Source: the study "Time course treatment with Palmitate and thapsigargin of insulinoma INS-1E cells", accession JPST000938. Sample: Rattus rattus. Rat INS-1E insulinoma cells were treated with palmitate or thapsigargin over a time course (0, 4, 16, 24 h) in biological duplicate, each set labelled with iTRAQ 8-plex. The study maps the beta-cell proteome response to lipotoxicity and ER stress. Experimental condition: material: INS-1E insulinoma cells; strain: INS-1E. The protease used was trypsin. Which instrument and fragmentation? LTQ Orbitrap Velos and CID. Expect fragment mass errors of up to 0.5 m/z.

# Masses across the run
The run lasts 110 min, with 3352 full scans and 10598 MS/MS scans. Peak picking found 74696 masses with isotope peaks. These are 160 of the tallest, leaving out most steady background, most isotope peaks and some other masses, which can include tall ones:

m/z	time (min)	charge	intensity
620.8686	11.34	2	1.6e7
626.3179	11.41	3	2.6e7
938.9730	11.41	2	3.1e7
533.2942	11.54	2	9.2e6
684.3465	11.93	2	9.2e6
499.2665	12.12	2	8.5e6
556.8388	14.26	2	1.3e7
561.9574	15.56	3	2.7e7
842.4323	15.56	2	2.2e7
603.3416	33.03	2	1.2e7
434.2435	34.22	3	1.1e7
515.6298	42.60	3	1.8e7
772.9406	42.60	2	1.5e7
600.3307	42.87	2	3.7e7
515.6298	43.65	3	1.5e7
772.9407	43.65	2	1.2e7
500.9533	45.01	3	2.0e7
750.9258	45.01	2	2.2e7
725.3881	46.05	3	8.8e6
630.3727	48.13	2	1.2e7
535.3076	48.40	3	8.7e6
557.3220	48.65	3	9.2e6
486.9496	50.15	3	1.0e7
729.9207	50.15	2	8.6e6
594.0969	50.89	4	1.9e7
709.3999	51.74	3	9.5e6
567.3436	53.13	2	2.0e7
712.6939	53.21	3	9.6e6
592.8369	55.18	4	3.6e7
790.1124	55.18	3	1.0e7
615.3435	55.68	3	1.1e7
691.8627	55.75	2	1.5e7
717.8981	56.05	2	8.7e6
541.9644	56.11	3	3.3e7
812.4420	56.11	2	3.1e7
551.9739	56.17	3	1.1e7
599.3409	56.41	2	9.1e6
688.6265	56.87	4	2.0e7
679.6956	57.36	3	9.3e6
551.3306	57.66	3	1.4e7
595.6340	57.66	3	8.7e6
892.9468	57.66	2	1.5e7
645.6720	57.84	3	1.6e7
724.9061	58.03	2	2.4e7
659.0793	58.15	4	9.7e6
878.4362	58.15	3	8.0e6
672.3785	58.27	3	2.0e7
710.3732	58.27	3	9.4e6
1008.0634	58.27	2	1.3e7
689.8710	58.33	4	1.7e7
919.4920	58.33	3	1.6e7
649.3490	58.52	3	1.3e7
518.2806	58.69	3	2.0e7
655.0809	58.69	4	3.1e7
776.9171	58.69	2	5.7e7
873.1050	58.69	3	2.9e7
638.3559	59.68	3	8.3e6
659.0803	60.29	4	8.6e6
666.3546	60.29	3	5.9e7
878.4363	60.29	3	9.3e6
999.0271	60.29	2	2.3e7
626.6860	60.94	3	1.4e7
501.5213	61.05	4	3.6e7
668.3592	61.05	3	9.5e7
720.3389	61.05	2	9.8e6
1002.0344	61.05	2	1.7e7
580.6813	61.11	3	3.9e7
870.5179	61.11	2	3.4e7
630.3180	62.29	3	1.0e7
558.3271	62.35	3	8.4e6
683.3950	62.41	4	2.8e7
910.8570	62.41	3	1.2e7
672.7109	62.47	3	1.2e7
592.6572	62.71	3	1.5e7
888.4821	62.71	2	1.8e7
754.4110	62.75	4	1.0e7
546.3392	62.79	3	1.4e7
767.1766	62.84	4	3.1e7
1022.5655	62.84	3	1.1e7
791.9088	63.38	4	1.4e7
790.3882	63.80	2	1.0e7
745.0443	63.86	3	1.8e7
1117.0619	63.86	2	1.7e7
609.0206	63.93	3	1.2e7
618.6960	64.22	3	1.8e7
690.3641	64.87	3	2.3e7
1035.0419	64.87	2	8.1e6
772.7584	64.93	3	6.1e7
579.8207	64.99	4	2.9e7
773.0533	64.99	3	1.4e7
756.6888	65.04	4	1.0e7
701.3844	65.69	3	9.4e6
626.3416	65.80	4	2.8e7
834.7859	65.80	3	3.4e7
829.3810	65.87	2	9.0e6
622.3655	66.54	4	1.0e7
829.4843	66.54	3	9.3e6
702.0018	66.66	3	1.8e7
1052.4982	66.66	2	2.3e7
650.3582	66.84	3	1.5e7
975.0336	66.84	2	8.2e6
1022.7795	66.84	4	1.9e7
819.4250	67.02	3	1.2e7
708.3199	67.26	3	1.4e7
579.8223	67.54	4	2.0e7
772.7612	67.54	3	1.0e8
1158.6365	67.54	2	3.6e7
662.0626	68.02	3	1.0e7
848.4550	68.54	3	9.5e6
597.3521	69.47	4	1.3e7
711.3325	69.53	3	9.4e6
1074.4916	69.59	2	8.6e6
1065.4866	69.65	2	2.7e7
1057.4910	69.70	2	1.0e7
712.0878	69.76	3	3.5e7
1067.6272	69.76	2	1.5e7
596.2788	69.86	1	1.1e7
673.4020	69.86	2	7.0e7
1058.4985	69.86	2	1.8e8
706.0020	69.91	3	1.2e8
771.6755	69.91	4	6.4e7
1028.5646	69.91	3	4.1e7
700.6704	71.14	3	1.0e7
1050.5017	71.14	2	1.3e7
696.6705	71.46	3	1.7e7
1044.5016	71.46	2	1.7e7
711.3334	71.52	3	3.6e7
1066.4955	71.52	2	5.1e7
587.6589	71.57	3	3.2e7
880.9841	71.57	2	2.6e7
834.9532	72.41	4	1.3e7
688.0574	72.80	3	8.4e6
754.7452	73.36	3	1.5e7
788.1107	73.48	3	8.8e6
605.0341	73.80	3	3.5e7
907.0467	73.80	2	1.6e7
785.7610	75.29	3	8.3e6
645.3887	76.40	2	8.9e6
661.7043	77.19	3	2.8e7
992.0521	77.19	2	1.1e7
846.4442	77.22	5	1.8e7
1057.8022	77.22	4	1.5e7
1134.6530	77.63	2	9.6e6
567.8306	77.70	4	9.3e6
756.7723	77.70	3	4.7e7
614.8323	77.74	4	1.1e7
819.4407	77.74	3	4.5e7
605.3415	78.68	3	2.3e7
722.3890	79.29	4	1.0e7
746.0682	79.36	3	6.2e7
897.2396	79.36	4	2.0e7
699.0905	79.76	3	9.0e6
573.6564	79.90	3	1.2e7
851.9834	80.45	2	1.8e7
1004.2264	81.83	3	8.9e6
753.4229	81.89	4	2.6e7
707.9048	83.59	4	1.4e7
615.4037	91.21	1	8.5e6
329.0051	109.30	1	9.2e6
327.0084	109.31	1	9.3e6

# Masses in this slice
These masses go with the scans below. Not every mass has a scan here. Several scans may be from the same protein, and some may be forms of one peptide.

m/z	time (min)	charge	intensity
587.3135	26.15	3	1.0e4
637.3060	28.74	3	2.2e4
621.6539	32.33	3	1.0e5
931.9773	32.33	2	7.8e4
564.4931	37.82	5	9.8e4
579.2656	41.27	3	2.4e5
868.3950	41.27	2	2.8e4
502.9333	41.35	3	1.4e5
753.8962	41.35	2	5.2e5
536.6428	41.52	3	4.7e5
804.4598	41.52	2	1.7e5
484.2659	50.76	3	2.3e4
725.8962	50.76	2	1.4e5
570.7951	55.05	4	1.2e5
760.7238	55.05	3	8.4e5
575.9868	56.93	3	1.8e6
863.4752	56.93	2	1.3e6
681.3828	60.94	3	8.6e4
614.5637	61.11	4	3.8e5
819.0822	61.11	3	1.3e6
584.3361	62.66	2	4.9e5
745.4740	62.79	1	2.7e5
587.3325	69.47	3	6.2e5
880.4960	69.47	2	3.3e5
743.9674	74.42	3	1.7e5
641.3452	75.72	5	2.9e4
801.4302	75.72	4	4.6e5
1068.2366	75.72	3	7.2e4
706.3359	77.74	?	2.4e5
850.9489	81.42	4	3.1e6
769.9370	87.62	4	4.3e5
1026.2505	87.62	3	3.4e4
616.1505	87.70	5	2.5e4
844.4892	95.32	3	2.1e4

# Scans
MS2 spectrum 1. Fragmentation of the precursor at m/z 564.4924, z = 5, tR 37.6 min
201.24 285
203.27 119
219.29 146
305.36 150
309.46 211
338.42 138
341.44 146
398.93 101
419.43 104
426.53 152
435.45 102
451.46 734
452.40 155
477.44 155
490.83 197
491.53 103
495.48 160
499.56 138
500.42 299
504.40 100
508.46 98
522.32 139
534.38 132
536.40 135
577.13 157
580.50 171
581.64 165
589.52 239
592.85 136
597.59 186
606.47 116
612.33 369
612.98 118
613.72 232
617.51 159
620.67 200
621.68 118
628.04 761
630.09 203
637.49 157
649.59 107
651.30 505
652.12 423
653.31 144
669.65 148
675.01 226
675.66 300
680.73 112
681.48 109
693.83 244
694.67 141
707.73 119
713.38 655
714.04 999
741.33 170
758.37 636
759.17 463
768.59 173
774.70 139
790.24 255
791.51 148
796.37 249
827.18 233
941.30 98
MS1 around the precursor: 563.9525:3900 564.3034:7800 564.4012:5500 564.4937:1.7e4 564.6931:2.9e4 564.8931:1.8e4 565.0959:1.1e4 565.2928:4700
Candidates:
* [+304.2054]-NK[+304.2054]EDQYEHLDAADM[+15.9949]T[-18.0106]K[+304.2054] | fairly confident
Assigned peaks:
m/z 426.53: b2^2
m/z 451.46: y1
m/z 452.40: y1 iso1
m/z 490.83: b3^2
m/z 534.38: y2
m/z 612.33: b5^2
m/z 628.04: b10^3
m/z 681.48: y3
m/z 693.83: b6^2
m/z 713.38: b13^3
m/z 758.37: b7^2
m/z 796.37: y4
m/z 827.18: b8^2
m/z 941.30: b10^2

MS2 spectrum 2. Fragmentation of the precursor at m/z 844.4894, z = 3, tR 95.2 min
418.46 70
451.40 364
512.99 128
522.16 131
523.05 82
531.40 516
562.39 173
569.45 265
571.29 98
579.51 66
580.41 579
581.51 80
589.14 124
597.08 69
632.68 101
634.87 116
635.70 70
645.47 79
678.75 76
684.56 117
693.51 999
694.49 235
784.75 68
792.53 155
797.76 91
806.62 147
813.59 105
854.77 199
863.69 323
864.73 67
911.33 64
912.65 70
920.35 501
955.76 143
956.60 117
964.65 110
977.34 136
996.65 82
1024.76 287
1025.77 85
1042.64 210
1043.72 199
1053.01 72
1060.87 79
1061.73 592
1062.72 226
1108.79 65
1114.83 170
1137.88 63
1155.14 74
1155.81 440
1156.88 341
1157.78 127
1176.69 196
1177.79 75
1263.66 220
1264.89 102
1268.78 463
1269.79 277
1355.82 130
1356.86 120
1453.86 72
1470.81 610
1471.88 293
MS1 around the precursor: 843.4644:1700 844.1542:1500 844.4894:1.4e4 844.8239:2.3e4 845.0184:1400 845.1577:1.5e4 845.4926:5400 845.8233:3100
Candidates:
* [+304.2054]-LLNFYSLISDPTGILEK[+304.2054] | confident
Assigned peaks:
m/z 418.46: b1
m/z 451.40: y1
m/z 531.40: b2
m/z 562.39: y2-H2O
m/z 580.41: y2
m/z 581.51: y2 iso1
m/z 589.14: y8^2
m/z 632.68: y9^2
m/z 634.87: b8^2
m/z 645.47: b3
m/z 693.51: y3
m/z 694.49: y3 iso1
m/z 784.75: b11^2
m/z 792.53: b4
m/z 806.62: y4
m/z 863.69: y5 or b13^2
m/z 920.35: b14^2
m/z 964.65: y6
m/z 1042.64: b6
m/z 1061.73: y7
m/z 1062.72: y7 iso1
m/z 1155.81: b7
m/z 1156.88: b7 iso1
m/z 1176.69: y8
m/z 1177.79: y8 iso1
m/z 1263.66: y9
m/z 1268.78: b8
m/z 1269.79: b8 iso1
m/z 1355.82: b9
m/z 1356.86: b9 iso1
m/z 1453.86: b10-NH3
m/z 1470.81: b10
m/z 1471.88: b10 iso1

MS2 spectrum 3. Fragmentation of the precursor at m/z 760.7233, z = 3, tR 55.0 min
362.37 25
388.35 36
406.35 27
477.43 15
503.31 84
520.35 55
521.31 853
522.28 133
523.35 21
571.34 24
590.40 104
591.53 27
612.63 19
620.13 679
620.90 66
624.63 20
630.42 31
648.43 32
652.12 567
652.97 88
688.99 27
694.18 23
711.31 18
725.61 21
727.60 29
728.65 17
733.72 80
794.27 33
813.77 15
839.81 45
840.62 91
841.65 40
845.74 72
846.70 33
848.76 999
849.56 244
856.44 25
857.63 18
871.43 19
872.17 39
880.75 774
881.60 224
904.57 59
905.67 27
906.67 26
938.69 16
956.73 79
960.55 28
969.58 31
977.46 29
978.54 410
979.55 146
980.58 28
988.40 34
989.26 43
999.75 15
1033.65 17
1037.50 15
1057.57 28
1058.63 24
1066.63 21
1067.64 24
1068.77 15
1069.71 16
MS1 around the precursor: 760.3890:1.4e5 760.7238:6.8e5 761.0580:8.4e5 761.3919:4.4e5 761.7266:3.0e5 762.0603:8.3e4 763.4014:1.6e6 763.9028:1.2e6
Candidates:
* [+304.2054]-TDPGTSDLREPLPM[+15.9949]QFR | fairly confident
Assigned peaks:
m/z 406.35: b1
m/z 503.31: b2-H2O
m/z 521.31: b2
m/z 522.28: b2 iso1
m/z 590.40: a3
m/z 652.12: y10^2
m/z 688.99: b10^2
m/z 880.75: y15^2
m/z 904.57: y7
m/z 905.67: y7 iso1
m/z 960.55: b7-H2O
m/z 978.54: b7
m/z 979.55: b7 iso1

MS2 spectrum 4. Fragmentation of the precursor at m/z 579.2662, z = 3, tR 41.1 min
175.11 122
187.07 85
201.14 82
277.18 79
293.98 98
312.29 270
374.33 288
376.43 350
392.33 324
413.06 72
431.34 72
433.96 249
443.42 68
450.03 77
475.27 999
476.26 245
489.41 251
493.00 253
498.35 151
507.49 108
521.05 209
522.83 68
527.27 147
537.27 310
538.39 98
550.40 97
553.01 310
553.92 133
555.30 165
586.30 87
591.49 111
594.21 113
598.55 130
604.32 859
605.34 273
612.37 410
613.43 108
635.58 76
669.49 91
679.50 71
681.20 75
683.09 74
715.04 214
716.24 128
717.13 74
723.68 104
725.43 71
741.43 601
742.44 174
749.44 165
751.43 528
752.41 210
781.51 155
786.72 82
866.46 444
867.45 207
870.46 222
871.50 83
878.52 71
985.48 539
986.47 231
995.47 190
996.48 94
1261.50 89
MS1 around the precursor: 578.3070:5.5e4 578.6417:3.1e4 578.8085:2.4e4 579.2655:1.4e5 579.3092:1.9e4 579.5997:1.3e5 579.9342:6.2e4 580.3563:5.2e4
Candidates:
* [+304.2054]-SYGEEDFEYHR | confident
Assigned peaks:
m/z 175.11: y1
m/z 312.29: y2
m/z 376.43: y5^2
m/z 392.33: b1
m/z 433.96: y6^2
m/z 475.27: y3
m/z 476.26: y3 iso1
m/z 489.41: y7-H2O^2
m/z 498.35: y7^2
m/z 527.27: a2
m/z 537.27: b2-H2O
m/z 538.39: b2-H2O iso1
m/z 555.30: b2
m/z 586.30: y4-H2O
m/z 591.49: y9^2
m/z 604.32: y4
m/z 605.34: y4 iso1
m/z 612.37: b3
m/z 613.43: b3 iso1
m/z 741.43: b4
m/z 742.44: b4 iso1
m/z 751.43: y5
m/z 752.41: y5 iso1
m/z 781.51: b10^2
m/z 866.46: y6
m/z 867.45: y6 iso1
m/z 870.46: b5
m/z 871.50: b5 iso1
m/z 985.48: b6
m/z 986.47: b6 iso1
m/z 995.47: y7
m/z 996.48: y7 iso1
m/z 1261.50: b8

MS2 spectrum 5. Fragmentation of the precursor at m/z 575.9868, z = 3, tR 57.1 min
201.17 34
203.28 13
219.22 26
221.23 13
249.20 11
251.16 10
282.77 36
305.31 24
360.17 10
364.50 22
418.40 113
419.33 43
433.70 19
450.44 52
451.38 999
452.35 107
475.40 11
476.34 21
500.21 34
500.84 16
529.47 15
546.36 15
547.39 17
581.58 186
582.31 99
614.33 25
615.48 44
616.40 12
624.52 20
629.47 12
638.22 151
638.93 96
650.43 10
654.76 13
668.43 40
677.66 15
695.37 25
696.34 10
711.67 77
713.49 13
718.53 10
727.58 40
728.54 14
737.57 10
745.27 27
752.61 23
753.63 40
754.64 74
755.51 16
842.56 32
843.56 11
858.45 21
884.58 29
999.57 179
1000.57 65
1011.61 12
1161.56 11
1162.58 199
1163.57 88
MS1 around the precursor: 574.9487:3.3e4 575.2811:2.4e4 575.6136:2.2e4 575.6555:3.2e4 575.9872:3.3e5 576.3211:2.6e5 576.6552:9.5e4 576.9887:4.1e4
Candidates:
* [+304.2054]-FVWM[+15.9949]DYLK[+304.2054] | fairly confident
Assigned peaks:
m/z 282.77: y2^2
m/z 364.50: y3^2
m/z 451.38: y1
m/z 581.58: b6^2
m/z 638.22: y7^2 or b7^2
m/z 727.58: y3
m/z 728.54: y3 iso1
m/z 842.56: y4
m/z 843.56: y4 iso1
m/z 884.58: b4
m/z 999.57: b5
m/z 1000.57: b5 iso1
m/z 1162.58: b6
m/z 1163.57: b6 iso1

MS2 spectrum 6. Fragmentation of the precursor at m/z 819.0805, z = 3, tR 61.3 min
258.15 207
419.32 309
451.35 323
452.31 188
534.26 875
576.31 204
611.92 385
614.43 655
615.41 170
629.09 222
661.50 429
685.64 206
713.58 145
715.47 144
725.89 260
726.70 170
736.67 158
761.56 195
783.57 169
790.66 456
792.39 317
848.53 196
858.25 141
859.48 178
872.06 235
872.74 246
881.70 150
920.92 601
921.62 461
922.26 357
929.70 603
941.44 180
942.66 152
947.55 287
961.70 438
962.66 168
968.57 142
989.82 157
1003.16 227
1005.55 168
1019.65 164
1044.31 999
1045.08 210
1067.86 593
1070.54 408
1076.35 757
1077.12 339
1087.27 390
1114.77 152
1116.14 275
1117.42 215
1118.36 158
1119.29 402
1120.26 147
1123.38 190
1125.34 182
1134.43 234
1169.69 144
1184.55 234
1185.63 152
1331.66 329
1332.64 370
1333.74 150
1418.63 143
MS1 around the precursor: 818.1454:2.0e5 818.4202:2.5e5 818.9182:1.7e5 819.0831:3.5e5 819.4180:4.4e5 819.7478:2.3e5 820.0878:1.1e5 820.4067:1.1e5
Candidates:
* [+304.2054]-NDAK[+304.2054]NAVEEYVYEM[+15.9949]R | confident
Assigned peaks:
m/z 419.32: b1
m/z 451.35: y3
m/z 534.26: b2
m/z 611.92: b6^2
m/z 614.43: y4
m/z 615.41: y4 iso1
m/z 661.50: b7^2
m/z 713.58: y5
m/z 725.89: b8^2
m/z 790.66: b9^2
m/z 859.48: y6-NH3
m/z 872.06: b10^2
m/z 921.62: b11^2
m/z 961.70: y13^2
m/z 1003.16: b12^2
m/z 1005.55: y7
m/z 1067.86: b13^2
m/z 1134.43: y8
m/z 1418.63: y11

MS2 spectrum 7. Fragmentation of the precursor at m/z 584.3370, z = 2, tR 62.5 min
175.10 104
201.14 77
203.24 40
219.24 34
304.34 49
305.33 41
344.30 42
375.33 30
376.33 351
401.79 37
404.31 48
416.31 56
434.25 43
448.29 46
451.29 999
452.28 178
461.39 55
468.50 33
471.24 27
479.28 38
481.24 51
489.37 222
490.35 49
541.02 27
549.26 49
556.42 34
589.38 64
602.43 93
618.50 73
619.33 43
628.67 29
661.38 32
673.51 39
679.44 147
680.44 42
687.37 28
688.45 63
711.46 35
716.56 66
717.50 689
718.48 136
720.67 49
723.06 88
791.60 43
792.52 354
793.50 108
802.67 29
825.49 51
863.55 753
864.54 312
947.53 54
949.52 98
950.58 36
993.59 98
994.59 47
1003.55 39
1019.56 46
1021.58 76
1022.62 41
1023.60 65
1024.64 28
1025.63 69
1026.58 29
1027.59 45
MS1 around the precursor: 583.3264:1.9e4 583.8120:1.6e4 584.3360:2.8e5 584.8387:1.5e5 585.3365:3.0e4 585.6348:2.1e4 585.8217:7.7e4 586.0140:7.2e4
Candidates:
* [+304.2054]-ALLDFER | confident
Assigned peaks:
m/z 175.10: y1
m/z 304.34: y2
m/z 376.33: b1
m/z 434.25: y3-NH3
m/z 451.29: y3
m/z 452.28: y3 iso1
m/z 461.39: a2
m/z 489.37: b2
m/z 490.35: b2 iso1
m/z 549.26: y4-NH3
m/z 602.43: b3
m/z 661.38: y5-H2O
m/z 679.44: y5
m/z 680.44: y5 iso1
m/z 717.50: b4
m/z 718.48: b4 iso1
m/z 792.52: y6
m/z 793.50: y6 iso1
m/z 993.59: b6
m/z 994.59: b6 iso1

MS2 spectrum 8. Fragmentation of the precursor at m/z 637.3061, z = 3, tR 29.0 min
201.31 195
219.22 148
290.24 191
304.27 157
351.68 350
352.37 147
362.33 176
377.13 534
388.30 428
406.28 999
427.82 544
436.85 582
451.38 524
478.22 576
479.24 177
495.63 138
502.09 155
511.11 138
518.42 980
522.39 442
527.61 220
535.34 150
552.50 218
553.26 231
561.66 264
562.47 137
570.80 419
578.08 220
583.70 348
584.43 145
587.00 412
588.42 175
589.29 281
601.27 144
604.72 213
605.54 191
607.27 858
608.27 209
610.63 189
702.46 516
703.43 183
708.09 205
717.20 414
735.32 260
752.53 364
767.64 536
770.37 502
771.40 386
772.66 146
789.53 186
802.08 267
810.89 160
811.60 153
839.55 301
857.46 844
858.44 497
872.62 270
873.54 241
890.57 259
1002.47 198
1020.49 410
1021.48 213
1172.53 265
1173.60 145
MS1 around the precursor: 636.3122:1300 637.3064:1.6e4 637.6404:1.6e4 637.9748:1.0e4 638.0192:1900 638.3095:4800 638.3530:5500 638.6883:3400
Candidates:
* [+304.2054]-TPQASTYSYETSDR | confident
Assigned peaks:
m/z 290.24: y2
m/z 304.27: y5^2
m/z 377.13: y3
m/z 406.28: b1
m/z 478.22: y4
m/z 479.24: y4 iso1
m/z 511.11: y8^2
m/z 518.42: b7-H2O^2
m/z 527.61: b7^2
m/z 570.80: b8^2
m/z 589.29: y5-H2O
m/z 604.72: y10^2
m/z 607.27: y5
m/z 608.27: y5 iso1
m/z 702.46: b4
m/z 703.43: b4 iso1
m/z 708.09: b10-H2O^2
m/z 717.20: b10^2
m/z 767.64: b11^2
m/z 770.37: y6
m/z 789.53: b5
m/z 802.08: b12-H2O^2
m/z 810.89: b12^2
m/z 857.46: y7
m/z 858.44: y7 iso1
m/z 890.57: b6
m/z 1002.47: y8-H2O
m/z 1020.49: y8
m/z 1021.48: y8 iso1

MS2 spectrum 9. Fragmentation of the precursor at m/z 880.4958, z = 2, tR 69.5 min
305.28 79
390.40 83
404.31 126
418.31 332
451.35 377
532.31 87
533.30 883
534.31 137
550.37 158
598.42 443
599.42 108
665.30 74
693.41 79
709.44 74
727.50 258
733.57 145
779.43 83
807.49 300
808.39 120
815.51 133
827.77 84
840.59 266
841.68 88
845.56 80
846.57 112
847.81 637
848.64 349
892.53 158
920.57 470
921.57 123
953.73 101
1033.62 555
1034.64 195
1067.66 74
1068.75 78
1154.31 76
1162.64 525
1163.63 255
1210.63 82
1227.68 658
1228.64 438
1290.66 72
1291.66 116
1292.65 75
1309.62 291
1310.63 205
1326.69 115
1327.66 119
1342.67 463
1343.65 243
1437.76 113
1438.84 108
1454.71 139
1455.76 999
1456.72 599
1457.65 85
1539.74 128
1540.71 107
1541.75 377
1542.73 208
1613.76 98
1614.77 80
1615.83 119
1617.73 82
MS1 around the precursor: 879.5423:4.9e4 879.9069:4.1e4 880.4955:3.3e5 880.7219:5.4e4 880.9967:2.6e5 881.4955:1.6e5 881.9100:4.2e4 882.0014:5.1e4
Candidates:
* [+304.2054]-IDC[+57.0215]NLLEFK[+304.2054] | confident
Assigned peaks:
m/z 390.40: a1
m/z 418.31: b1
m/z 451.35: y1
m/z 533.30: b2
m/z 534.31: b2 iso1
m/z 598.42: y2
m/z 599.42: y2 iso1
m/z 665.30: a3
m/z 693.41: b3
m/z 709.44: y3-H2O
m/z 727.50: y3
m/z 779.43: a4
m/z 807.49: b4
m/z 808.39: b4 iso1
m/z 840.59: y4
m/z 841.68: y4 iso1
m/z 892.53: a5
m/z 920.57: b5
m/z 921.57: b5 iso1
m/z 953.73: y5
m/z 1033.62: b6
m/z 1034.64: b6 iso1
m/z 1067.66: y6
m/z 1162.64: b7
m/z 1163.63: b7 iso1
m/z 1210.63: y7-NH3
m/z 1227.68: y7
m/z 1228.64: y7 iso1
m/z 1291.66: b8-H2O
m/z 1309.62: b8
m/z 1310.63: b8 iso1
m/z 1342.67: y8
m/z 1343.65: y8 iso1

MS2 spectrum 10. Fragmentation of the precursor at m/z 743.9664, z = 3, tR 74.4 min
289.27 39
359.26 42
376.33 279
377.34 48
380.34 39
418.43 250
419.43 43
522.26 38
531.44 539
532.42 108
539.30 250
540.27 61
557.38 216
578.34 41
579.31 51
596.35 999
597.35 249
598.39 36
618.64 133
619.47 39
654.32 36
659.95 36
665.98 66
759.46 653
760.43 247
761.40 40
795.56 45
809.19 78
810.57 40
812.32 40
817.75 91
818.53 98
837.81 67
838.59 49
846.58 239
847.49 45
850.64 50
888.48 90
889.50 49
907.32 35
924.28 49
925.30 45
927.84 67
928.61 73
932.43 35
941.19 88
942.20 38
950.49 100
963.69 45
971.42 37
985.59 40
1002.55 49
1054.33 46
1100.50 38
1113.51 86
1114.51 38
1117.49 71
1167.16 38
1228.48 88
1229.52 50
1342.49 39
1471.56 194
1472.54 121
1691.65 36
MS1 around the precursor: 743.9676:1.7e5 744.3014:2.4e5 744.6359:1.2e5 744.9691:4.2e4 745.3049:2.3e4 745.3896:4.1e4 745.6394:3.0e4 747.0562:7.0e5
Candidates: unidentified

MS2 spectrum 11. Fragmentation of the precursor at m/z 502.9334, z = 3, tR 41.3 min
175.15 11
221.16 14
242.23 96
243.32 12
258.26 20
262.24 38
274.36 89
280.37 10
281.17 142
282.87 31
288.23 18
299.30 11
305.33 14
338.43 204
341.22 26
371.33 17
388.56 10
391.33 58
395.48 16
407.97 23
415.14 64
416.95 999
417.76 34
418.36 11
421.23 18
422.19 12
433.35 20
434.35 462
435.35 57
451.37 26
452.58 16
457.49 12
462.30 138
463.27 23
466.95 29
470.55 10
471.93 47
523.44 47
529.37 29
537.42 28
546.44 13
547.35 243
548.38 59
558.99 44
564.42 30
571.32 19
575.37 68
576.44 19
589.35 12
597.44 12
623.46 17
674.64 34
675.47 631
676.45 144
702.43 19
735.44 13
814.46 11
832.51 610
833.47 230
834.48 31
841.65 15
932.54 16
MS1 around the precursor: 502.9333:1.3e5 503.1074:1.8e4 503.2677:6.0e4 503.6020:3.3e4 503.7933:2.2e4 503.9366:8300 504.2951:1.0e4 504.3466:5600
Candidates:
* [+304.2054]-EIQPC[+57.0215]LAESR | confident
Assigned peaks:
m/z 262.24: y2
m/z 274.36: b2^2
m/z 338.43: b3^2
m/z 391.33: y3
m/z 416.95: y7^2
m/z 434.35: b1
m/z 435.35: b1 iso1
m/z 462.30: y4
m/z 463.27: y4 iso1
m/z 466.95: b5^2
m/z 471.93: y8-H2O^2
m/z 523.44: b6^2
m/z 529.37: b2-H2O
m/z 537.42: y9^2
m/z 547.35: b2
m/z 548.38: b2 iso1
m/z 558.99: b7^2
m/z 575.37: y5
m/z 576.44: y5 iso1
m/z 675.47: b3
m/z 676.45: b3 iso1
m/z 735.44: y6
m/z 832.51: y7
m/z 833.47: y7 iso1

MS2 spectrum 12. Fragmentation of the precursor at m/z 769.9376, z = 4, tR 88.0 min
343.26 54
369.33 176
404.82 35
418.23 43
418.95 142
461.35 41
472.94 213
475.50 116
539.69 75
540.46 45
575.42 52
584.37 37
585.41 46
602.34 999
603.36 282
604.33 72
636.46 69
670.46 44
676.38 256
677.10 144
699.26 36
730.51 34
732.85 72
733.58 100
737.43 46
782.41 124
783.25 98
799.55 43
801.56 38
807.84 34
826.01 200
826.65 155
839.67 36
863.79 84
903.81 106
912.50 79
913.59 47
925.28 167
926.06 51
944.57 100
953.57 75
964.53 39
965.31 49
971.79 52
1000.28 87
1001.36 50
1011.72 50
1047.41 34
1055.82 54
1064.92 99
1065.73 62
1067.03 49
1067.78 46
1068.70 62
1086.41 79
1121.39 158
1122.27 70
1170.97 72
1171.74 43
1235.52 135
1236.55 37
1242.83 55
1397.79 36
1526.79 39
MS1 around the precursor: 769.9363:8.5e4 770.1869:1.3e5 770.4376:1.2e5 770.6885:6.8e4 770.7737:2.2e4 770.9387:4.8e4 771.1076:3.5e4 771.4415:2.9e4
Candidates:
* [+304.2054]-K[+304.2054]VIEASDIVLEVLDARDPLGC[+57.0215]R | confident
Assigned peaks:
m/z 369.33: b1^2
m/z 418.95: b2^2
m/z 472.94: y8^2
m/z 475.50: b3^2
m/z 575.42: b5^2
m/z 584.37: y5-H2O
m/z 602.34: y5
m/z 603.36: y5 iso1
m/z 636.46: y11^2
m/z 676.38: b7^2
m/z 699.26: y6-H2O
m/z 737.43: b1
m/z 782.41: b9^2
m/z 826.01: b17^3
m/z 863.79: y15^2
m/z 903.81: b11^2
m/z 944.57: y8
m/z 964.53: y17^2
m/z 1000.28: y18^2
m/z 1064.92: y19^2
m/z 1121.39: y20^2

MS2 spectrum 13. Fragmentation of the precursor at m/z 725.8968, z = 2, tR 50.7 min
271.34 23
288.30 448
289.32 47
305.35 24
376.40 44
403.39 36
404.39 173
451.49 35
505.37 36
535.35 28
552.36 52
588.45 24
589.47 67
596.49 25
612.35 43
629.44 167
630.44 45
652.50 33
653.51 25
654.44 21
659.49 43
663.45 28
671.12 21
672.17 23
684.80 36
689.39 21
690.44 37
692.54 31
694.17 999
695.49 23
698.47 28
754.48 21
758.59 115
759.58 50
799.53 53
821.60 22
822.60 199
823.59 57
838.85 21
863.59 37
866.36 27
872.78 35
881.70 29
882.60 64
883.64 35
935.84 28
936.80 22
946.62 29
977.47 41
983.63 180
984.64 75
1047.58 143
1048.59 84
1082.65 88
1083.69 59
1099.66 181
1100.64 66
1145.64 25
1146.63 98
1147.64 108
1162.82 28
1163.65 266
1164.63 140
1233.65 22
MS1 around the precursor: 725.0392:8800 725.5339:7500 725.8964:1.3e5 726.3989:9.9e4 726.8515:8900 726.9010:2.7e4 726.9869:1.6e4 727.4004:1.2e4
Candidates:
* [+304.2054]-VTM[+15.9949]AVPEDLR | confident
Assigned peaks:
m/z 271.34: y2-NH3
m/z 288.30: y2
m/z 376.40: a1
m/z 403.39: y3
m/z 404.39: b1
m/z 505.37: b2
m/z 612.35: y5-NH3
m/z 629.44: y5
m/z 630.44: y5 iso1
m/z 652.50: b3
m/z 695.49: a4
m/z 799.53: y7
m/z 822.60: b5
m/z 823.59: b5 iso1
m/z 946.62: y8
m/z 1047.58: y9
m/z 1145.64: b8-H2O
m/z 1146.63: b8-NH3
m/z 1163.65: b8
m/z 1164.63: b8 iso1

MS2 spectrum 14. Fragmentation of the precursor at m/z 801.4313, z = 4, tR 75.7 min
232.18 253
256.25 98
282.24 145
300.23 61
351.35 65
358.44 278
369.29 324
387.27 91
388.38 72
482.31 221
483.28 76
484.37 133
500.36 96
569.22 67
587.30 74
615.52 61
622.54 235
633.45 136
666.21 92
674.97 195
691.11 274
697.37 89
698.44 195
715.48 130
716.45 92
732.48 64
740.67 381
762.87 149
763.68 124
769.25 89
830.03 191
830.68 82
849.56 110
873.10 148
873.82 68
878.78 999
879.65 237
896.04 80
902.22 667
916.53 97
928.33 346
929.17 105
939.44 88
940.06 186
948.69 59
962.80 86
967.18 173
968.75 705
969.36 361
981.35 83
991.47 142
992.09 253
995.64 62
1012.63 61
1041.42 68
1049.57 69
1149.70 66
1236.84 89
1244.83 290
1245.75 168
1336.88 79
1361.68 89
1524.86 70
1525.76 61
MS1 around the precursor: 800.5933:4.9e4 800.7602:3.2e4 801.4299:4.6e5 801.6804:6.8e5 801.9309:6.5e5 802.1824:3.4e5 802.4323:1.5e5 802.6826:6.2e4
Candidates:
* [+42.0106]-ASVSLSEAEK[+304.2054]VYIVHGVQEDLRVDGR | confident
Assigned peaks:
m/z 232.18: y2
m/z 282.24: b3-H2O
m/z 300.23: b3
m/z 358.44: y6^2
m/z 369.29: b4-H2O
m/z 387.27: b4
m/z 482.31: b5-H2O
m/z 483.28: b5-H2O iso1
m/z 500.36: b5
m/z 569.22: b6-H2O
m/z 587.30: b6
m/z 622.54: y11^2
m/z 674.97: b10^2
m/z 691.11: y12^2
m/z 697.37: y6-H2O
m/z 698.44: y6-NH3 or b7-H2O
m/z 715.48: y6
m/z 740.67: y13^2
m/z 769.25: b8-H2O
m/z 873.10: y20^3
m/z 878.78: y15^2
m/z 902.22: y21^3
m/z 916.53: b9
m/z 928.33: y16^2
m/z 968.75: y23^3
m/z 991.47: b24^3
m/z 1049.57: b17-H2O^2

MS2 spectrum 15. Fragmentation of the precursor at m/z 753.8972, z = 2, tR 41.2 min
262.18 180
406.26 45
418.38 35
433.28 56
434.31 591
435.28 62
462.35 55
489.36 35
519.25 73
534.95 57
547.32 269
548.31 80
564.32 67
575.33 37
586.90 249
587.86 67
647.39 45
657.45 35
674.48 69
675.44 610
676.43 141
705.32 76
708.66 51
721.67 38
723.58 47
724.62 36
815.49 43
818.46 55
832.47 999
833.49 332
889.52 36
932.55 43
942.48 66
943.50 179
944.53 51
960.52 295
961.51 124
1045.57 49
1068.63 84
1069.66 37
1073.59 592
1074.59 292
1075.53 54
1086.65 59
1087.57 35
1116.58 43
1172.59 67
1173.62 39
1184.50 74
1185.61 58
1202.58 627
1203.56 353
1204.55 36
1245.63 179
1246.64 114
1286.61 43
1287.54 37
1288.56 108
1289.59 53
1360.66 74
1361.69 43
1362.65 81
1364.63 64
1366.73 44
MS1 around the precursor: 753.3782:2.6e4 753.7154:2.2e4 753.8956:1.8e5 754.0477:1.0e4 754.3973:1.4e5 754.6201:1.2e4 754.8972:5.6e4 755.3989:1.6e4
The same neutral mass as scan 11, in a different charge state and at about the same time. Recurring here: that scan's b1, b2, b3, y2, y4, y5 and y7.
Candidates:
* [+304.2054]-EIQPC[+57.0215]LAESR | confident
Assigned peaks:
m/z 262.18: y2
m/z 406.26: a1
m/z 434.31: b1
m/z 435.28: b1 iso1
m/z 462.35: y4
m/z 547.32: b2
m/z 548.31: b2 iso1
m/z 575.33: y5
m/z 647.39: a3
m/z 657.45: b3-H2O
m/z 675.44: b3
m/z 676.43: b3 iso1
m/z 815.49: y7-NH3
m/z 832.47: y7
m/z 833.49: y7 iso1
m/z 932.55: b5
m/z 942.48: y8-H2O
m/z 943.50: y8-NH3
m/z 944.53: y8-NH3 iso1
m/z 960.52: y8
m/z 961.51: y8 iso1
m/z 1045.57: b6
m/z 1073.59: y9
m/z 1074.59: y9 iso1
m/z 1116.58: b7
m/z 1245.63: b8
m/z 1246.64: b8 iso1

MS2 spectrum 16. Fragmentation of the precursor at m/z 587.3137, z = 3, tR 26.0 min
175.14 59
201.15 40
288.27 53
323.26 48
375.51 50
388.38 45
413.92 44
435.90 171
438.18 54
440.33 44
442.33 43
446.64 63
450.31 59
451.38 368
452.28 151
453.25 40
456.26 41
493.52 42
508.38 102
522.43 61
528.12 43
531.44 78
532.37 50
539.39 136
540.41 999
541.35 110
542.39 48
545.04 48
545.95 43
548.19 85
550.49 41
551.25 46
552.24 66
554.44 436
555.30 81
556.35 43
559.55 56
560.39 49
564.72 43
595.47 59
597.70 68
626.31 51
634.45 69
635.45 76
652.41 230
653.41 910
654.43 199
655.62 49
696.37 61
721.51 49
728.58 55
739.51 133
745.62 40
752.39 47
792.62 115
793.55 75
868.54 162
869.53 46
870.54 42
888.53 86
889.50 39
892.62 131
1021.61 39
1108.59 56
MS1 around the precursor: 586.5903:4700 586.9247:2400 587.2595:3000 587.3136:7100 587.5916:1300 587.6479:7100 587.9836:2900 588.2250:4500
Candidates:
* [+304.2054]-M[+15.9949]SISEGT[-18.0106]VSDK[+304.2054] | fairly confident
Assigned peaks:
m/z 451.38: y1
m/z 539.39: b2
m/z 554.44: b8^2
m/z 634.45: b3-H2O
m/z 652.41: b3
m/z 653.41: y3
m/z 654.43: y3 iso1
m/z 721.51: b4-H2O
m/z 739.51: b4
m/z 868.54: b5
m/z 869.53: b5 iso1
m/z 892.62: y6
m/z 1021.61: y7
m/z 1108.59: y8

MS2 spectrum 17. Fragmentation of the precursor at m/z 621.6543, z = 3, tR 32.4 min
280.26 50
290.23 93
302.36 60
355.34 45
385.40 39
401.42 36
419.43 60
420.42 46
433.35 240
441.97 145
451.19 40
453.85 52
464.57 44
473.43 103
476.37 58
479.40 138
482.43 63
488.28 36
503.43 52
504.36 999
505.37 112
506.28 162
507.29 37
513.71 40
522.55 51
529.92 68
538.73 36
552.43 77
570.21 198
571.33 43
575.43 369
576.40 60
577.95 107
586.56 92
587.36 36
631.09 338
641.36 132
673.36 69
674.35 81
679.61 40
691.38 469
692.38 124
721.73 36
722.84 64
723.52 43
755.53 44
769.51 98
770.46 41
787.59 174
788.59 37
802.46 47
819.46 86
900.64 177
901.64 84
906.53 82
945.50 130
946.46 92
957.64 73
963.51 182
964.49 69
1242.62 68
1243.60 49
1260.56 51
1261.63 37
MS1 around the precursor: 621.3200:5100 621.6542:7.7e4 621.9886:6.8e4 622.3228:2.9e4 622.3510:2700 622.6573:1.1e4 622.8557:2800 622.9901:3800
Candidates:
* [+304.2054]-QAVPSIGSQANSEDR | confident
Assigned peaks:
m/z 290.23: y2
m/z 433.35: b1
m/z 453.85: y8^2
m/z 473.43: y9-H2O^2
m/z 476.37: a2
m/z 479.40: b7^2
m/z 482.43: y9^2
m/z 488.28: y4-H2O
m/z 504.36: b2
m/z 505.37: b2 iso1
m/z 506.28: y4
m/z 507.29: y4 iso1
m/z 575.43: a3
m/z 577.95: b9-H2O^2
m/z 631.09: y12^2
m/z 673.36: y6-H2O
m/z 674.35: y6-NH3
m/z 679.61: b11^2
m/z 691.38: y6
m/z 692.38: y6 iso1
m/z 769.51: b5-H2O
m/z 787.59: b5
m/z 788.59: b5 iso1
m/z 802.46: y7-NH3
m/z 819.46: y7
m/z 900.64: b6
m/z 901.64: b6 iso1
m/z 906.53: y8
m/z 945.50: y9-H2O
m/z 946.46: y9-H2O iso1
m/z 957.64: b7
m/z 963.51: y9
m/z 964.49: y9 iso1
m/z 1242.62: y12-H2O
m/z 1260.56: y12
m/z 1261.63: y12 iso1

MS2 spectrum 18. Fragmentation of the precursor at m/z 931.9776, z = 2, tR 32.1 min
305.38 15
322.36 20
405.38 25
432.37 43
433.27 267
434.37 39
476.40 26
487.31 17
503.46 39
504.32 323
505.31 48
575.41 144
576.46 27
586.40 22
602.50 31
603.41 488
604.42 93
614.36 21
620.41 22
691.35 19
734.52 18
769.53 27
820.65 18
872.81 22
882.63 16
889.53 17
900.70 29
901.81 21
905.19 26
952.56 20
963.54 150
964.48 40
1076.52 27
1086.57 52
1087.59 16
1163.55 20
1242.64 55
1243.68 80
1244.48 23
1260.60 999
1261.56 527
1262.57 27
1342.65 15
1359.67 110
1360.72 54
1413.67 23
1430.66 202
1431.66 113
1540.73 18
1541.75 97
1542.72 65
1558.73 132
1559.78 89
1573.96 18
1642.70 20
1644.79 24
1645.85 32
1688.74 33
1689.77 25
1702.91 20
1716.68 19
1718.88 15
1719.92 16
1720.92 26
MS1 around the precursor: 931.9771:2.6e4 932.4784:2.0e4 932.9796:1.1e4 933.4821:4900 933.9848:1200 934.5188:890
Same neutral mass as scan 17, in a different charge state and at about the same time. Recurring here: scan 17's b1, b2, b6, y6, y9 and y12.
Candidates:
* [+304.2054]-QAVPSIGSQANSEDR | confident
Assigned peaks:
m/z 405.38: a1
m/z 433.27: b1
m/z 434.37: b1 iso1
m/z 476.40: a2
m/z 487.31: b2-NH3
m/z 504.32: b2
m/z 505.31: b2 iso1
m/z 575.41: a3
m/z 586.40: b3-NH3
m/z 603.41: b3
m/z 604.42: b3 iso1
m/z 620.41: y5
m/z 691.35: y6
m/z 769.53: b5-H2O
m/z 882.63: b6-H2O
m/z 900.70: b6
m/z 963.54: y9
m/z 964.48: y9 iso1
m/z 1076.52: y10
m/z 1163.55: y11
m/z 1242.64: y12-H2O
m/z 1243.68: b10
m/z 1244.48: b10 iso1
m/z 1260.60: y12
m/z 1261.56: y12 iso1
m/z 1342.65: y13-NH3
m/z 1359.67: y13
m/z 1360.72: y13 iso1
m/z 1413.67: y14-NH3
m/z 1430.66: y14
m/z 1431.66: y14 iso1
m/z 1688.74: b14
m/z 1689.77: b14 iso1

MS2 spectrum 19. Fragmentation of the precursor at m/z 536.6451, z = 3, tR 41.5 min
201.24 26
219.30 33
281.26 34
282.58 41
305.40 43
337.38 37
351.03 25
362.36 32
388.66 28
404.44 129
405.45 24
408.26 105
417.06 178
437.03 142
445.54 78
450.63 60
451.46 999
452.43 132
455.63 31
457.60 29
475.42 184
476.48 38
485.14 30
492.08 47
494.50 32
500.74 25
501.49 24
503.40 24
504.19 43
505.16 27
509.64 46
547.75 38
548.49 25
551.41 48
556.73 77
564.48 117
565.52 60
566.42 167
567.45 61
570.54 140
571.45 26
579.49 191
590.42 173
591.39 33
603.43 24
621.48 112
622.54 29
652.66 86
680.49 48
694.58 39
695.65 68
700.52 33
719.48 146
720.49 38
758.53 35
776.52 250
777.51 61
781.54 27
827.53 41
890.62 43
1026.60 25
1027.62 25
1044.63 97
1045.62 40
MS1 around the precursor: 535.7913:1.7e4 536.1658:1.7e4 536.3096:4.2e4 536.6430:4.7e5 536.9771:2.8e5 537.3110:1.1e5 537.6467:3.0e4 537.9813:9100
Candidates:
* [+304.2054]-GIDEGPNGLK[+304.2054] | confident
Assigned peaks:
m/z 362.36: b1
m/z 417.06: y5^2
m/z 437.03: y6-NH3^2 or b6^2
m/z 445.54: y6^2
m/z 451.46: y1
m/z 452.43: y1 iso1
m/z 475.42: b2
m/z 476.48: b2 iso1
m/z 564.48: y2
m/z 570.54: b9-H2O^2
m/z 579.49: b9^2
m/z 590.42: b3
m/z 591.39: b3 iso1
m/z 621.48: y3
m/z 622.54: y3 iso1
m/z 719.48: b4
m/z 720.49: b4 iso1
m/z 758.53: b5-H2O
m/z 776.52: b5
m/z 777.51: b5 iso1
m/z 1026.60: b8-H2O
m/z 1044.63: b8
m/z 1045.62: b8 iso1

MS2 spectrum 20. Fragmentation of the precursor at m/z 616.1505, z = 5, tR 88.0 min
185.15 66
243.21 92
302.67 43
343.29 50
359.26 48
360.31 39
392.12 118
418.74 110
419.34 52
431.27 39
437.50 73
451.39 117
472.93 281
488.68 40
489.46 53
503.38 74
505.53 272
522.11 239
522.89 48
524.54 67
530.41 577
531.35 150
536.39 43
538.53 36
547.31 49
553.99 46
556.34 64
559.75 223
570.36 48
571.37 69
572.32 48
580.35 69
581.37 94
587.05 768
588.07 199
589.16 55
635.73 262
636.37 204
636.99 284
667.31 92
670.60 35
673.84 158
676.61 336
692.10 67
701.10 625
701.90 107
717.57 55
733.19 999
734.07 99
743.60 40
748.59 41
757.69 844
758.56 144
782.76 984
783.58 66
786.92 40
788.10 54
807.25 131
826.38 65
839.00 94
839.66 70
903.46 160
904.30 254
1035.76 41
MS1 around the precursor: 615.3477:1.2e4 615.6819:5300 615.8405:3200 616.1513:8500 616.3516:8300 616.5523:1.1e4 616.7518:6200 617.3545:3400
Same neutral mass as scan 12, at another charge and at about the same time. Shared peaks include scan 12's b7^2, b9^2, b11^2, y8^2 and y11^2.
Candidates:
* [+304.2054]-K[+304.2054]VIEASDIVLEVLDARDPLGC[+57.0215]R | confident
Assigned peaks:
m/z 359.26: y6^2
m/z 392.12: y3
m/z 418.74: b2^2 or y11-H2O^3
m/z 472.93: y8^2
m/z 505.53: y13^3 or y4
m/z 530.41: y9^2
m/z 587.05: y10^2
m/z 636.37: y11^2
m/z 676.61: b7^2
m/z 701.10: y12^2
m/z 733.19: b8^2
m/z 757.69: y13^2
m/z 782.76: b9^2
m/z 807.25: y14^2
m/z 839.00: b10^2
m/z 903.46: b11^2

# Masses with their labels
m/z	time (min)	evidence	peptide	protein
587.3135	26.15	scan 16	[+304.2054]-M[+15.9949]SISEGT[-18.0106]VSDK[+304.2054]	Map1b
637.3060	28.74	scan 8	[+304.2054]-TPQASTYSYETSDR	Map1b
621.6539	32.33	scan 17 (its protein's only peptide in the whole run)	[+304.2054]-QAVPSIGSQANSEDR	Cdkn1b (rests on one peptide)
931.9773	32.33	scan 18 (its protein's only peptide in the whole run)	[+304.2054]-QAVPSIGSQANSEDR	Cdkn1b (rests on one peptide)
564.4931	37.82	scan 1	[+304.2054]-NK[+304.2054]EDQYEHLDAADM[+15.9949]T[-18.0106]K[+304.2054]	Hspa4
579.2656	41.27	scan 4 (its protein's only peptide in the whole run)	[+304.2054]-SYGEEDFEYHR	Slc4a2 (rests on one peptide)
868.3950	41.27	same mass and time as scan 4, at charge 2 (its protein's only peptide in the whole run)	[+304.2054]-SYGEEDFEYHR	Slc4a2 (rests on one peptide)
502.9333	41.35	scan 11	[+304.2054]-EIQPC[+57.0215]LAESR	Rnf40
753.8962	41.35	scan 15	[+304.2054]-EIQPC[+57.0215]LAESR	Rnf40
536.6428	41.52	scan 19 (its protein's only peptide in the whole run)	[+304.2054]-GIDEGPNGLK[+304.2054]	Gpd1 (rests on one peptide)
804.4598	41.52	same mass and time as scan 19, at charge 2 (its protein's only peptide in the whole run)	[+304.2054]-GIDEGPNGLK[+304.2054]	Gpd1 (rests on one peptide)
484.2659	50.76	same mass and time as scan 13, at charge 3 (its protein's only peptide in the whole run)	[+304.2054]-VTM[+15.9949]AVPEDLR	Fxr2 (rests on one peptide)
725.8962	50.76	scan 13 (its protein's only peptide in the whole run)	[+304.2054]-VTM[+15.9949]AVPEDLR	Fxr2 (rests on one peptide)
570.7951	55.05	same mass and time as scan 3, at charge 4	[+304.2054]-TDPGTSDLREPLPM[+15.9949]QFR	Rnf40
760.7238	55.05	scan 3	[+304.2054]-TDPGTSDLREPLPM[+15.9949]QFR	Rnf40
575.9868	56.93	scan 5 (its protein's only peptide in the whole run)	[+304.2054]-FVWM[+15.9949]DYLK[+304.2054]	L3mbtl4 (rests on one peptide)
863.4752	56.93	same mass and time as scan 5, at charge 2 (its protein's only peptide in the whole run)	[+304.2054]-FVWM[+15.9949]DYLK[+304.2054]	L3mbtl4 (rests on one peptide)
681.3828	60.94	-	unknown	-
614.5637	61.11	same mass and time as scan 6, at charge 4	[+304.2054]-NDAK[+304.2054]NAVEEYVYEM[+15.9949]R	Hspa4
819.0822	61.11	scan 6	[+304.2054]-NDAK[+304.2054]NAVEEYVYEM[+15.9949]R	Hspa4
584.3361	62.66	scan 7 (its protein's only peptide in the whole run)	[+304.2054]-ALLDFER	Sgsm3 (rests on one peptide)
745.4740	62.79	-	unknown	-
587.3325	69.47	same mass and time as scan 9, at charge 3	[+304.2054]-IDC[+57.0215]NLLEFK[+304.2054]	Atp6v1c1
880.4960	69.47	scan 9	[+304.2054]-IDC[+57.0215]NLLEFK[+304.2054]	Atp6v1c1
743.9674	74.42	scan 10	unknown	-
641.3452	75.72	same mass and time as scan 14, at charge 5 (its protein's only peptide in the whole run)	[+42.0106]-ASVSLSEAEK[+304.2054]VYIVHGVQEDLRVDGR	Exosc7 (rests on one peptide)
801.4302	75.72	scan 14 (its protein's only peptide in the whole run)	[+42.0106]-ASVSLSEAEK[+304.2054]VYIVHGVQEDLRVDGR	Exosc7 (rests on one peptide)
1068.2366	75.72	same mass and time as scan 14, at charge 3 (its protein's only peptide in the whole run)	[+42.0106]-ASVSLSEAEK[+304.2054]VYIVHGVQEDLRVDGR	Exosc7 (rests on one peptide)
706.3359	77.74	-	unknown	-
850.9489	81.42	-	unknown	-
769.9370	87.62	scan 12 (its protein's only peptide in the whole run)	[+304.2054]-K[+304.2054]VIEASDIVLEVLDARDPLGC[+57.0215]R	Gnl3 (rests on one peptide)
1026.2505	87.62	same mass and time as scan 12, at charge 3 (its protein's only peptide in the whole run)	[+304.2054]-K[+304.2054]VIEASDIVLEVLDARDPLGC[+57.0215]R	Gnl3 (rests on one peptide)
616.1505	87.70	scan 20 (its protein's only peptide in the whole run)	[+304.2054]-K[+304.2054]VIEASDIVLEVLDARDPLGC[+57.0215]R	Gnl3 (rests on one peptide)
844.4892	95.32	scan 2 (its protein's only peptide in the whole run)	[+304.2054]-LLNFYSLISDPTGILEK[+304.2054]	Bltp1 (rests on one peptide)

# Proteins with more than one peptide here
- Scans 1 and 6: 2 peptides of Heat shock 70 kDa protein 4 (Hspa4, O88600, Rattus norvegicus). These scans cover residues 615-629 and 718-733 of its 840 residues.
- Scans 3, 11 and 15: 2 peptides of E3 ubiquitin-protein ligase BRE1B (Rnf40, Q8CJB9, Rattus norvegicus). These scans cover residues 140-156 and 887-896 of its 1002 residues.
- Scans 8 and 16: 2 peptides of Microtubule-associated protein 1B (Map1b, P15205, Rattus norvegicus). These scans cover residues 1512-1522 and 2044-2057 of its 2461 residues.